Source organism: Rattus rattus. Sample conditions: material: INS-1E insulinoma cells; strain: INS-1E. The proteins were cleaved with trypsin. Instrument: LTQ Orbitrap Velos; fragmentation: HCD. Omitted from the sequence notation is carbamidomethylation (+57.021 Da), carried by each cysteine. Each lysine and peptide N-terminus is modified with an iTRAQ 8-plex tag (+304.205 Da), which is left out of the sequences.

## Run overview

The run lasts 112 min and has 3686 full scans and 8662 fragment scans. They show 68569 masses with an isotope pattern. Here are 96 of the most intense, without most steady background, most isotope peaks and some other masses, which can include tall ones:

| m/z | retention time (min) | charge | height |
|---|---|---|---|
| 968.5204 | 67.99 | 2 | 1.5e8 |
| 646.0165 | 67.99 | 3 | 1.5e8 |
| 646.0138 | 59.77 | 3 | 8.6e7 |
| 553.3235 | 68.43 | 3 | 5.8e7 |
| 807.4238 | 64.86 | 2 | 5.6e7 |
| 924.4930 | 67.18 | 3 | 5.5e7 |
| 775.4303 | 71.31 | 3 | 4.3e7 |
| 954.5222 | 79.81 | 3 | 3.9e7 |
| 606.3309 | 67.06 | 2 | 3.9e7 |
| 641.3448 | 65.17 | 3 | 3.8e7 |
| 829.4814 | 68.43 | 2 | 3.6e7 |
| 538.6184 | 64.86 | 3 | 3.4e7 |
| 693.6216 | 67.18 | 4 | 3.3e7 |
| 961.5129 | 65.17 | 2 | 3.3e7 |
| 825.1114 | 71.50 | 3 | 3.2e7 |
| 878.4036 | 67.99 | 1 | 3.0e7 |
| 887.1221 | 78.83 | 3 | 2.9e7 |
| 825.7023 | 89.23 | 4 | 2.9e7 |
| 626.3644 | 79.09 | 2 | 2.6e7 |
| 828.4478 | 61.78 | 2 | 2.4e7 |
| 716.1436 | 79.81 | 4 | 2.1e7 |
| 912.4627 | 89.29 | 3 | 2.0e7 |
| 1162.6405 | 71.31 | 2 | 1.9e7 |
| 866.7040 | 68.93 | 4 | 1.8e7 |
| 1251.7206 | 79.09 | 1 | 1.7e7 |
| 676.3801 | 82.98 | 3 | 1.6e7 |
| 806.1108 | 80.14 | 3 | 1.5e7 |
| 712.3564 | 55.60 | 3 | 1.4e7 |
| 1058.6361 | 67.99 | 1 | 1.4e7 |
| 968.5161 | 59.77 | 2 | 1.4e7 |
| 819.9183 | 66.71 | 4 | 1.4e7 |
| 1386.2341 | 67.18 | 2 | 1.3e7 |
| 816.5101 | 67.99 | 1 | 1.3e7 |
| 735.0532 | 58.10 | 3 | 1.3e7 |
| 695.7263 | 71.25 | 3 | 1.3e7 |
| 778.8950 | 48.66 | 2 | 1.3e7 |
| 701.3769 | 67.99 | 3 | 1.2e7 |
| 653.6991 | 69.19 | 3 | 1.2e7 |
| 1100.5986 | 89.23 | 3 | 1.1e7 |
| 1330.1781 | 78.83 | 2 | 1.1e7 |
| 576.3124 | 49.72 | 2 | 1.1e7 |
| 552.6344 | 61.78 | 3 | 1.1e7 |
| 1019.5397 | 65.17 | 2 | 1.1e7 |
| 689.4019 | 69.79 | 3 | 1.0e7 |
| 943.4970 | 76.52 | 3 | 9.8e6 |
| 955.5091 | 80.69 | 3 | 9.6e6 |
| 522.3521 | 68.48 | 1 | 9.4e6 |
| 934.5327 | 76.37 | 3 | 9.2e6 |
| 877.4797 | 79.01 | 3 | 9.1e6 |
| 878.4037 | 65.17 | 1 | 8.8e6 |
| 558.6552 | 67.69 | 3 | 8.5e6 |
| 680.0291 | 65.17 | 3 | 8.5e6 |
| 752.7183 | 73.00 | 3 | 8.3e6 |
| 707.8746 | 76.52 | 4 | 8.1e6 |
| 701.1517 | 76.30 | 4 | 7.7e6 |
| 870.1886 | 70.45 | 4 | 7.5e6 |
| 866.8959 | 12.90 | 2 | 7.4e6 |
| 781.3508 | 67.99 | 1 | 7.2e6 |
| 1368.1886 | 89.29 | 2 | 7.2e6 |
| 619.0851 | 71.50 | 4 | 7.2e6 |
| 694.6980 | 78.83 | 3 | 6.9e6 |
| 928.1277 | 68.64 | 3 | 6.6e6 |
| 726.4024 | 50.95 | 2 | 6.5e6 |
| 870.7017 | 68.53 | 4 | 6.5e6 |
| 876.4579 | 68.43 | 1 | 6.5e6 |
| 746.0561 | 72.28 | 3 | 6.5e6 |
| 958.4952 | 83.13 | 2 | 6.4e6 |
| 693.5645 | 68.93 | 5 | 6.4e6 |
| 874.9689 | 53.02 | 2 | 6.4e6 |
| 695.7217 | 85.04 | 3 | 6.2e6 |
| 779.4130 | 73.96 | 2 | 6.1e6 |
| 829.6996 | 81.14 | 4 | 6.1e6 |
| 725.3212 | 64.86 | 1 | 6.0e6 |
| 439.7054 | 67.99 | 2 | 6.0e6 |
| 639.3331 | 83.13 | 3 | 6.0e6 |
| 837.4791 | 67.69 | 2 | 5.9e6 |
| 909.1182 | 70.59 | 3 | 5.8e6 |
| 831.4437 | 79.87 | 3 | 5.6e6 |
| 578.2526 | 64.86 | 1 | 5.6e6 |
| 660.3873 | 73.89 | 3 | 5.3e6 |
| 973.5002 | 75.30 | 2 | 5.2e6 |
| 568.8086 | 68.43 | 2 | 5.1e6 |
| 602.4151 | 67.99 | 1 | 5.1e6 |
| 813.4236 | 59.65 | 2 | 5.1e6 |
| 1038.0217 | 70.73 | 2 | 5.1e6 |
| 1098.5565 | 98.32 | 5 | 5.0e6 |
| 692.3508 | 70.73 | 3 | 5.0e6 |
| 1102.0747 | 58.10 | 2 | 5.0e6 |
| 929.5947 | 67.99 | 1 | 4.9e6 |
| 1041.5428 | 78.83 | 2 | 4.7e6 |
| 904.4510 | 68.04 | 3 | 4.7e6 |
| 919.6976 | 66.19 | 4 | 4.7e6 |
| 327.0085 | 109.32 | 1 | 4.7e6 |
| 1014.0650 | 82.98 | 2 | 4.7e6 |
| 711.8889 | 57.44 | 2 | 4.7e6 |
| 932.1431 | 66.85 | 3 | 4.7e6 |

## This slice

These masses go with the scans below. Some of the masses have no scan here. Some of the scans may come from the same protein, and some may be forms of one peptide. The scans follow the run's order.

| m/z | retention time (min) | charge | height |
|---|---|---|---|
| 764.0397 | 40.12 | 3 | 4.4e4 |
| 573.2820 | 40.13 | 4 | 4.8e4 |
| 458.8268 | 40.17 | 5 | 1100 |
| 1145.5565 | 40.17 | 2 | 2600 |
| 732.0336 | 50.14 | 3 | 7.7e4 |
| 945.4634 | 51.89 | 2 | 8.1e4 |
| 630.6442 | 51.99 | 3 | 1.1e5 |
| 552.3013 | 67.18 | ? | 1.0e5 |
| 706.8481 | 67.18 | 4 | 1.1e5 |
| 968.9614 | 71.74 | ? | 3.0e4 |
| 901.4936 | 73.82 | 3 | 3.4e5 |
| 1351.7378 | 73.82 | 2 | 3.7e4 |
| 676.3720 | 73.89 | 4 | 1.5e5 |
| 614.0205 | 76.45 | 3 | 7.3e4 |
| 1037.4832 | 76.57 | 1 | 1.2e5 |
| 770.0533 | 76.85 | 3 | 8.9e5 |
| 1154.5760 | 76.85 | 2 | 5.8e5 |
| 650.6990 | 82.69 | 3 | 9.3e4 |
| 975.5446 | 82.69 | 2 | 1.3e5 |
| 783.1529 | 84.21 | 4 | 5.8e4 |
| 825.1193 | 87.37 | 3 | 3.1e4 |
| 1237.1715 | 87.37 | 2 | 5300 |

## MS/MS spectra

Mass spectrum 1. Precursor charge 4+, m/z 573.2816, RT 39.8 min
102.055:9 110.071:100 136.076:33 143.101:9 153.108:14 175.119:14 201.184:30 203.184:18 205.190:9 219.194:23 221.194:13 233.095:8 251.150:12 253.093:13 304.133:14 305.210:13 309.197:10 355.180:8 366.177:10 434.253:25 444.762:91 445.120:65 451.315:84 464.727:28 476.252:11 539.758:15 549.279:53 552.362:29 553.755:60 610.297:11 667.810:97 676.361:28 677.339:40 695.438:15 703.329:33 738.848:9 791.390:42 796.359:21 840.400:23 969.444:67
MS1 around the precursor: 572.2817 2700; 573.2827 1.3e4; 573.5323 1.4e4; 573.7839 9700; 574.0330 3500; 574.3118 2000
Leading candidate: EDQYEHLDAADM[Oxidation]TK
Certainty: secure
Could also be: nothing close
Protein: Heat shock 70 kDa protein 4 (Hspa4, O88600, Rattus norvegicus)
Fragment annotation: 451.32 y1 +K, 552.36 y2 +T, 434.25 b1 +E, 549.28 b2 +D, 677.34 b3 +Q, 840.40 b4 +Y, 969.44 b5 +E, 553.76 b6 2+ +H, 610.30 b7 2+ +L, 667.81 b8 2+ +D, 703.33 b9 2+ +A, 738.85 b10 2+ +A, 796.36 b11 2+ +D, 251.15 int(HL), 366.18 int(HLD), 102.06 immonium E, 110.07 immonium H, 136.08 immonium Y, 305.21 whole tag

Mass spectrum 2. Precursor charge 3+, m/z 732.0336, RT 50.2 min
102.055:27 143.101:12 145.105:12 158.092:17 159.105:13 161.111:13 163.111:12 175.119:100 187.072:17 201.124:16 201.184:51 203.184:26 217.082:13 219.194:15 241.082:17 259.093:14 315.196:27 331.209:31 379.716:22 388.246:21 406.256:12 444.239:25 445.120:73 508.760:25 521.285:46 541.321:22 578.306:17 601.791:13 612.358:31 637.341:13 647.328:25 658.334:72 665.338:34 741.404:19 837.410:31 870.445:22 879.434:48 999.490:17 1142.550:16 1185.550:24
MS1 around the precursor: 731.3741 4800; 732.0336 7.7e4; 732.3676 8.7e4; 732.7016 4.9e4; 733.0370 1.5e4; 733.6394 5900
Leading candidate: TN[Deamidated]GSVDLGEEEEAARGVR
Certainty: secure
Could also be: nothing close
Protein: 55 kDa erythrocyte membrane protein (Mpp1, Q6F6B2, Rattus norvegicus)
Fragment annotation: 175.12 y1 +R, 331.21 y3 +GV, 315.20 y6 2+ +AAR, 379.72 y7 2+ +E, 444.24 y8 2+ +E, 508.76 y9 2+ +E, 601.79 y11 2+ +GE, 658.33 y12 2+ +L, 837.41 y16 2+, 406.26 b1 +T, 521.29 b2 +N[Deamidated], 578.31 b3 +G, 665.34 b4 +S, 879.43 b6 +VD, 158.09 y1-NH3, 541.32 y5-NH3, 612.36 y6-NH3, 741.40 y7-NH3, 870.45 y8-NH3, 999.49 y9-NH3, 1185.55 y11-NH3, 647.33 b4-H2O, 637.34 a4, 187.07 int(GE), 241.08 int(EE-H2O), 259.09 int(EE), 102.06 immonium E

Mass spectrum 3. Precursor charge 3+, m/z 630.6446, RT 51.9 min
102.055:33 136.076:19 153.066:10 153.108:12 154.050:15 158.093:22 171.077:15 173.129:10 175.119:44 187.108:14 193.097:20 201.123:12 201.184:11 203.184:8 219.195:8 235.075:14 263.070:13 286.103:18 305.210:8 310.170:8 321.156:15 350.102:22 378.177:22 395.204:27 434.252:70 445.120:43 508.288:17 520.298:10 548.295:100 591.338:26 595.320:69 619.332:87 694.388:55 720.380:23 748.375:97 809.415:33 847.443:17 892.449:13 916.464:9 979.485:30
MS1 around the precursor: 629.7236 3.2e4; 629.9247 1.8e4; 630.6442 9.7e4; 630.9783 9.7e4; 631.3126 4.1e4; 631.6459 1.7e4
Leading candidate: ENAEVSM[Oxidation]DVSLGYR
Certainty: secure
Could also be: nothing close
Protein: Protein wntless homolog (Wls, Q6P689, Rattus norvegicus)
Fragment annotation: 175.12 y1 +R, 395.20 y3 +GY, 508.29 y4 +L, 595.32 y5 +S, 694.39 y6 +V, 809.42 y7 +D, 434.25 b1 +E, 548.30 b2 +N, 619.33 b3 +A, 748.38 b4 +E, 847.44 b5 +V, 158.09 y1-NH3, 321.16 y2-NH3, 378.18 y3-NH3, 892.45 y8-CH4SO, 979.49 y9-CH4SO, 916.46 b6-H2O, 520.30 a2, 591.34 a3, 720.38 a4, 173.13 int(SL-CO), 187.11 int(VS), 201.12 int(SL), 235.08 int(SM[Oxidation]), 263.07 int(M[Oxidation]D), 350.10 int(SM[Oxidation]D), 102.06 immonium E, 136.08 immonium Y, 305.21 whole tag

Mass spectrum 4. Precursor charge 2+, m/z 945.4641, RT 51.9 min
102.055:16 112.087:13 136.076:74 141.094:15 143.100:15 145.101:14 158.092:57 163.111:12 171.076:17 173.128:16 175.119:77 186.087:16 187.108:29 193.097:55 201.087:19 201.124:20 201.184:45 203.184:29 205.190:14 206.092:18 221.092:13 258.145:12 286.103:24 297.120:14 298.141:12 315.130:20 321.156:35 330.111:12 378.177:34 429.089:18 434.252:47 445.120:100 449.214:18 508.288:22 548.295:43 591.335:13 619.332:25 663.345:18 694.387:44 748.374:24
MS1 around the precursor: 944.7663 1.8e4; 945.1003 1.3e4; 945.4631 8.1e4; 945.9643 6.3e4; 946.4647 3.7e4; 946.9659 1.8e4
Same neutral mass as scan 3, in a different charge state and at about the same time. Shared peaks include that scan's b1, b2, b3, b4, y1, y4 and y6.
Leading candidate: ENAEVSM[Oxidation]DVSLGYR
Certainty: secure
Could also be: nothing close
Protein: Protein wntless homolog (Wls, Q6P689, Rattus norvegicus)
Fragment annotation: 175.12 y1 +R, 508.29 y4 +LGY, 694.39 y6 +VS, 434.25 b1 +E, 548.30 b2 +N, 619.33 b3 +A, 748.37 b4 +E, 158.09 y1-NH3, 321.16 y2-NH3, 378.18 y3-NH3, 591.34 a3, 173.13 int(SL-CO), 186.09 int(NA), 187.11 int(VS), 193.10 int(GY-CO), 201.09 int(AE), 201.12 int(SL), 221.09 int(GY), 258.15 int(SLG), 297.12 int(NAE-H2O), 315.13 int(NAE), 102.06 immonium E, 112.09 immonium R-NH3, 136.08 immonium Y

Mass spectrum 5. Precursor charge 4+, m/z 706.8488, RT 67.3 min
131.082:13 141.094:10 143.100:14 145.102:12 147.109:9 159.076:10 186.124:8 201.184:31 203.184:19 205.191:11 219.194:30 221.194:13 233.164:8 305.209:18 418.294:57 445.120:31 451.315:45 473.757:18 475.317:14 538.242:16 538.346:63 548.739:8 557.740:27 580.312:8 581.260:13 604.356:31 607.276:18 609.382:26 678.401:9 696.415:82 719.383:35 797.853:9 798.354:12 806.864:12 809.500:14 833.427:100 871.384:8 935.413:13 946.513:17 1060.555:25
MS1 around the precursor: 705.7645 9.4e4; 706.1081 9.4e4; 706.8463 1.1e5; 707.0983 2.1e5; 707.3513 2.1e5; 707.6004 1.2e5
Leading candidate: no reliable match

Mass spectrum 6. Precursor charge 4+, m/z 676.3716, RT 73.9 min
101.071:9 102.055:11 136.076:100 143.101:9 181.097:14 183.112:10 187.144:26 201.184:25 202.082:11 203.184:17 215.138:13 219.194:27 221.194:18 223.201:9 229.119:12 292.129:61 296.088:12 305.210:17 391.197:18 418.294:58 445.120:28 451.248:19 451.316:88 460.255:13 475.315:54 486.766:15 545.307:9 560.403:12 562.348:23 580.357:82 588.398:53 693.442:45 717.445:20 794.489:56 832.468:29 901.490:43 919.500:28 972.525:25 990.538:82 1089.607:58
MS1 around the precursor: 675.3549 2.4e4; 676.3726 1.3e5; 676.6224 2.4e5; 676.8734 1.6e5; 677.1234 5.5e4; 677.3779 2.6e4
Leading candidate: IGIEDSAVYQVESNVTLEK
Certainty: secure
Could also be: nothing close
Protein: Longevity assurance homolog 5 (S. cerevisiae) (Predicted), isoform CRA_a (Cers5, A6KCH5, Rattus norvegicus)
Fragment annotation: 451.32 y1 +K, 580.36 y2 +E, 693.44 y3 +L, 794.49 y4 +T, 418.29 b1 +I, 475.32 b2 +G, 588.40 b3 +I, 717.45 b4 +E, 832.47 b5 +D, 919.50 b6 +S, 990.54 b7 +A, 1089.61 b8 +V, 562.35 y2-H2O, 901.49 b6-H2O, 972.53 b7-H2O, 560.40 a3, 187.14 int(TL-CO), 202.08 int(SN), 215.14 int(TL), 229.12 int(VE), 292.13 int(YQ), 391.20 int(VYQ), 101.07 immonium Q, 102.06 immonium E, 136.08 immonium Y, 305.21 whole tag

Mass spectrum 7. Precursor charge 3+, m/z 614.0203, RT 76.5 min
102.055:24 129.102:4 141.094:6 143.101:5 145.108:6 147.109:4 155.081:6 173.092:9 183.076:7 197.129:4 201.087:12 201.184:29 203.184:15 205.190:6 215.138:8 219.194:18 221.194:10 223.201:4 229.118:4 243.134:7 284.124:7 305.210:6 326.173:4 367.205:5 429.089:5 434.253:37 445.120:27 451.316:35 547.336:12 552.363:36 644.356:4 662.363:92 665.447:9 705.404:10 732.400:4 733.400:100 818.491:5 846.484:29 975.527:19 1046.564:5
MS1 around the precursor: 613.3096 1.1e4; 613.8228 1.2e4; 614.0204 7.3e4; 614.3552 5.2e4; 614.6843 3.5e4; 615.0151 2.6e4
Leading candidate: ELDAIEAELTK
Certainty: secure
Could also be: nothing close
Protein: HAUS augmin-like complex subunit 1 (Haus1, Q9R0A8, Rattus norvegicus)
Fragment annotation: 451.32 y1 +K, 552.36 y2 +T, 665.45 y3 +L, 434.25 b1 +E, 547.34 b2 +L, 662.36 b3 +D, 733.40 b4 +A, 846.48 b5 +I, 975.53 b6 +E, 1046.56 b7 +A, 644.36 b3-H2O, 705.40 a4, 818.49 a5, 173.09 int(EA-CO), 183.08 int(EA-H2O), 197.13 int(LT-H2O), 201.09 int(EA), 215.14 int(LT), 229.12 int(LD), 243.13 int(IE), 102.06 immonium E, 305.21 whole tag

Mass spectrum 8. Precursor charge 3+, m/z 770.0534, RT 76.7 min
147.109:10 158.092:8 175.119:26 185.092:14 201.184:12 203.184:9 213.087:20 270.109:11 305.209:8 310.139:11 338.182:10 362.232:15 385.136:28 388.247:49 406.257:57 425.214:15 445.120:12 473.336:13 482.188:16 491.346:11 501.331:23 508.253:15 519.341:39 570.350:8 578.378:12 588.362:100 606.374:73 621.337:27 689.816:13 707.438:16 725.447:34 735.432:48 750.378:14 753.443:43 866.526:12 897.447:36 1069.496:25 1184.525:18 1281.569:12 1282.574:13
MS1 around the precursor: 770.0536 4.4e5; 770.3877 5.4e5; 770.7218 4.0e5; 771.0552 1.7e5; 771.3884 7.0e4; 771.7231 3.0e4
Leading candidate: TISFIPPDGDFELM[Oxidation]SYR
Certainty: secure
Could also be: nothing close
Protein: AP-1 complex subunit mu-2 (Ap1m2, D3ZRP6, Rattus norvegicus)
Fragment annotation: 175.12 y1 +R, 338.18 y2 +Y, 425.21 y3 +S, 406.26 b1 +T, 519.34 b2 +I, 606.37 b3 +S, 753.44 b4 +F, 866.53 b5 +I, 158.09 y1-NH3, 508.25 y4-CH4SO, 621.34 y5-CH4SO, 750.38 y6-CH4SO, 897.45 y7-CH4SO, 1069.50 y9-CH4SO, 1184.53 y10-CH4SO, 1281.57 y11-CH4SO, 501.33 b2-H2O, 588.36 b3-H2O, 735.43 b4-H2O, 491.35 a2, 578.38 a3, 725.45 a4, 185.09 int(PD-CO), 213.09 int(PD), 270.11 int(PDG), 310.14 int(PPD), 385.14 int(PDGD), 482.19 int(PPDGD), 305.21 whole tag, 1282.57 y11-CH4SO isotope

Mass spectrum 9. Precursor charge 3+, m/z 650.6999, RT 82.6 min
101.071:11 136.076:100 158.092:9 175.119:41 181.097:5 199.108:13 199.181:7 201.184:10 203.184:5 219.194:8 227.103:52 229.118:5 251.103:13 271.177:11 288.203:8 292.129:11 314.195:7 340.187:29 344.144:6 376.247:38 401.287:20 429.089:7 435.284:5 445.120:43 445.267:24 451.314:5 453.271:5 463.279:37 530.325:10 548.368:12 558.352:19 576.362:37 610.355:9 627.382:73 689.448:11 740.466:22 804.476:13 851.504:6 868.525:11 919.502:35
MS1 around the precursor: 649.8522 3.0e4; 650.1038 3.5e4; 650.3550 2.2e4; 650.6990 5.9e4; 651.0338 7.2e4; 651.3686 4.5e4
Leading candidate: ASLLDDYQLPEILR
Certainty: secure
Could also be: nothing close
Protein: ATP-dependent DNA/RNA helicase DHX36 (Dhx36, D4A2Z8, Rattus norvegicus)
Fragment annotation: 175.12 y1 +R, 288.20 y2 +L, 401.29 y3 +I, 530.33 y4 +E, 627.38 y5 +P, 314.20 y5 2+, 740.47 y6 +L, 868.53 y7 +Q, 376.25 b1 +A, 463.28 b2 +S, 576.36 b3 +L, 689.45 b4 +L, 804.48 b5 +D, 919.50 b6 +D, 158.09 y1-NH3, 271.18 y2-NH3, 610.36 y5-NH3, 851.50 y7-NH3, 445.27 b2-H2O, 558.35 b3-H2O, 435.28 a2, 548.37 a3, 199.11 int(PE-CO), 227.10 int(PE), 229.12 int(LD), 292.13 int(YQ), 340.19 int(LPE), 344.14 int(LDD), 453.27 int(LPEI), 101.07 immonium Q, 136.08 immonium Y

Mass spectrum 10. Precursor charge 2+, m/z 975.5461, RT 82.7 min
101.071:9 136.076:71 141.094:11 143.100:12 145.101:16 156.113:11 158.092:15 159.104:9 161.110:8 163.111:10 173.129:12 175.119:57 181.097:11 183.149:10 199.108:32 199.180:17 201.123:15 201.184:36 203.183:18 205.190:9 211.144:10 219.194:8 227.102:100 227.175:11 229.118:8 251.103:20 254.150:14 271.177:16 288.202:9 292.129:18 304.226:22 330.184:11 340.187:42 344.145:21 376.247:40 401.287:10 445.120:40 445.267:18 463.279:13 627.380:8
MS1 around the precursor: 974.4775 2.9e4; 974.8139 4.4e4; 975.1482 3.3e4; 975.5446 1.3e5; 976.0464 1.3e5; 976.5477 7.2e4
The same neutral mass as scan 9, at another charge and at about the same time. The peaks in common include that scan's b1, b2, y1, y2, y3 and y5.
Leading candidate: ASLLDDYQLPEILR
Certainty: probable
Could also be: nothing close
Protein: ATP-dependent DNA/RNA helicase DHX36 (Dhx36, D4A2Z8, Rattus norvegicus)
Fragment annotation: 175.12 y1 +R, 288.20 y2 +L, 401.29 y3 +I, 627.38 y5 +PE, 376.25 b1 +A, 463.28 b2 +S, 158.09 y1-NH3, 271.18 y2-NH3, 445.27 b2-H2O, 340.19 int(LPE), 344.15 int(LDD), 101.07 immonium Q, 136.08 immonium Y

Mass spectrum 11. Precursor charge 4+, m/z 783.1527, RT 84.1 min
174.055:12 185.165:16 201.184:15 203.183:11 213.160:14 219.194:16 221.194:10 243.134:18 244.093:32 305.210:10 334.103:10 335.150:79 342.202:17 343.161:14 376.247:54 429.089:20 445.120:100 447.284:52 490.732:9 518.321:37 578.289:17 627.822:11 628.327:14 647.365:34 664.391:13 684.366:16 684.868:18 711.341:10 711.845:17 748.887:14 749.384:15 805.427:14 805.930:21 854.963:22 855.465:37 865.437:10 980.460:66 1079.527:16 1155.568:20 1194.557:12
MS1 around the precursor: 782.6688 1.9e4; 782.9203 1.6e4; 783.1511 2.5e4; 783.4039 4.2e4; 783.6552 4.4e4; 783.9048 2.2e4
Leading candidate: AAAEW[Dioxidation]DVDQVVIELVGSKEDCR
Certainty: probable
Could also be: nothing close
Protein: DOP1 leucine zipper like protein B (Dop1b, A0ABK0LFK5, Rattus norvegicus)
Fragment annotation: 335.15 y2 +CR, 1155.57 y7, 578.29 y7 2+, 627.82 y8 2+ +V, 684.37 y9 2+ +L, 748.89 y10 2+ +E, 805.43 y11 2+ +I, 854.96 y12 2+ +V, 376.25 b1 +A, 447.28 b2 +A, 518.32 b3 +A, 647.37 b4 +E, 865.44 b5 +W[Dioxidation], 980.46 b6 +D, 1079.53 b7 +V, 1194.56 b8 +D, 185.17 int(VI-CO), 213.16 int(VI), 243.13 int(IE), 244.09 int(DQ), 334.10 int(W[Dioxidation]D), 342.20 int(VIE), 343.16 int(VDQ), 305.21 whole tag, 628.33 y8 2+ isotope, 684.87 y9 2+ isotope, 749.38 y10 2+ isotope, 805.93 y11 2+ isotope, 855.47 y12 2+ isotope

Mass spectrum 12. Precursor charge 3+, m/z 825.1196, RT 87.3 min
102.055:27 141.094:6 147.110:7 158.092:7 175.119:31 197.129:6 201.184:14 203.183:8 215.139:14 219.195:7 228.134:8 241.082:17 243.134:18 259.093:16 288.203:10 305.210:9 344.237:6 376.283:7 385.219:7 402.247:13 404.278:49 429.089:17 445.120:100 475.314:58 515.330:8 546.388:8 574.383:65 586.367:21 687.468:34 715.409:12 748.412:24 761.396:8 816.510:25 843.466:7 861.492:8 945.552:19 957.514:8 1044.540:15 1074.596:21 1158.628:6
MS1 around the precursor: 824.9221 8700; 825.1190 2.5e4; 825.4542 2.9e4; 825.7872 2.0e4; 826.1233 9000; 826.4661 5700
Leading candidate: VAVLEEELELSNQEALNLR
Certainty: secure
Could also be: nothing close
Protein: Liprin-alpha-3 (Ppfia3, Q91Z79, Rattus norvegicus)
Fragment annotation: 175.12 y1 +R, 288.20 y2 +L, 402.25 y3 +N, 515.33 y4 +L, 586.37 y5 +A, 715.41 y6 +E, 843.47 y7 +Q, 957.51 y8 +N, 1044.54 y9 +S, 404.28 b1 +V, 475.31 b2 +A, 574.38 b3 +V, 687.47 b4 +L, 816.51 b5 +E, 945.55 b6 +E, 1074.60 b7 +E, 158.09 y1-NH3, 385.22 y3-NH3, 376.28 a1, 546.39 a3, 215.14 int(LE-CO), 228.13 int(LN), 241.08 int(EE-H2O), 243.13 int(LE), 259.09 int(EE), 102.06 immonium E, 305.21 whole tag

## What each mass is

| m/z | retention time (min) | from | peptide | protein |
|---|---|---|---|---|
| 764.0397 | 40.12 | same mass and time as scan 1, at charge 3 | EDQYEHLDAADM[Oxidation]TK | Hspa4 |
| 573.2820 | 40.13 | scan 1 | EDQYEHLDAADM[Oxidation]TK | Hspa4 |
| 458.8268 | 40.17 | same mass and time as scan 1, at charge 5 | EDQYEHLDAADM[Oxidation]TK | Hspa4 |
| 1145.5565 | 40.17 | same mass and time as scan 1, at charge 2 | EDQYEHLDAADM[Oxidation]TK | Hspa4 |
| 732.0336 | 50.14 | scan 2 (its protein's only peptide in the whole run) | TN[Deamidated]GSVDLGEEEEAARGVR | Mpp1 (rests on one peptide) |
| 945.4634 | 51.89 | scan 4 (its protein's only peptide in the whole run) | ENAEVSM[Oxidation]DVSLGYR | Wls (rests on one peptide) |
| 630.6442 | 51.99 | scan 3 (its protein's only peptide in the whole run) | ENAEVSM[Oxidation]DVSLGYR | Wls (rests on one peptide) |
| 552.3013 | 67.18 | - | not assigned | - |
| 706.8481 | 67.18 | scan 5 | not assigned | - |
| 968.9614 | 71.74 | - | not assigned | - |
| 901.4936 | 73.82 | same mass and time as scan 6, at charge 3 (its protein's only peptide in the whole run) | IGIEDSAVYQVESNVTLEK | Cers5 (rests on one peptide) |
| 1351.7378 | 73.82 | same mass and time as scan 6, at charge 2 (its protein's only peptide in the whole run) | IGIEDSAVYQVESNVTLEK | Cers5 (rests on one peptide) |
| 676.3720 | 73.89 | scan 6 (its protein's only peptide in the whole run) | IGIEDSAVYQVESNVTLEK | Cers5 (rests on one peptide) |
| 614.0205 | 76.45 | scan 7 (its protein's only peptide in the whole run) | ELDAIEAELTK | Haus1 (rests on one peptide) |
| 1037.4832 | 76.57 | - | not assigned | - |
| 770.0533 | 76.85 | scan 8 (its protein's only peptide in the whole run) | TISFIPPDGDFELM[Oxidation]SYR | Ap1m2 (rests on one peptide) |
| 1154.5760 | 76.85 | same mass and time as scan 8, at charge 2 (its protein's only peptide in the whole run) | TISFIPPDGDFELM[Oxidation]SYR | Ap1m2 (rests on one peptide) |
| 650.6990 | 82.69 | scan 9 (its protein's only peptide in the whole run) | ASLLDDYQLPEILR | Dhx36 (rests on one peptide) |
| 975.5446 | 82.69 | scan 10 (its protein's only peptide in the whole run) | ASLLDDYQLPEILR | Dhx36 (rests on one peptide) |
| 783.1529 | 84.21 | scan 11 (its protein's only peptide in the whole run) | AAAEW[Dioxidation]DVDQVVIELVGSKEDCR | Dop1b (rests on one peptide) |
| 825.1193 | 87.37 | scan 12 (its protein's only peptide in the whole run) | VAVLEEELELSNQEALNLR | Ppfia3 (rests on one peptide) |
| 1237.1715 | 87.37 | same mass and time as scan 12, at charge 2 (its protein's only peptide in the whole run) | VAVLEEELELSNQEALNLR | Ppfia3 (rests on one peptide) |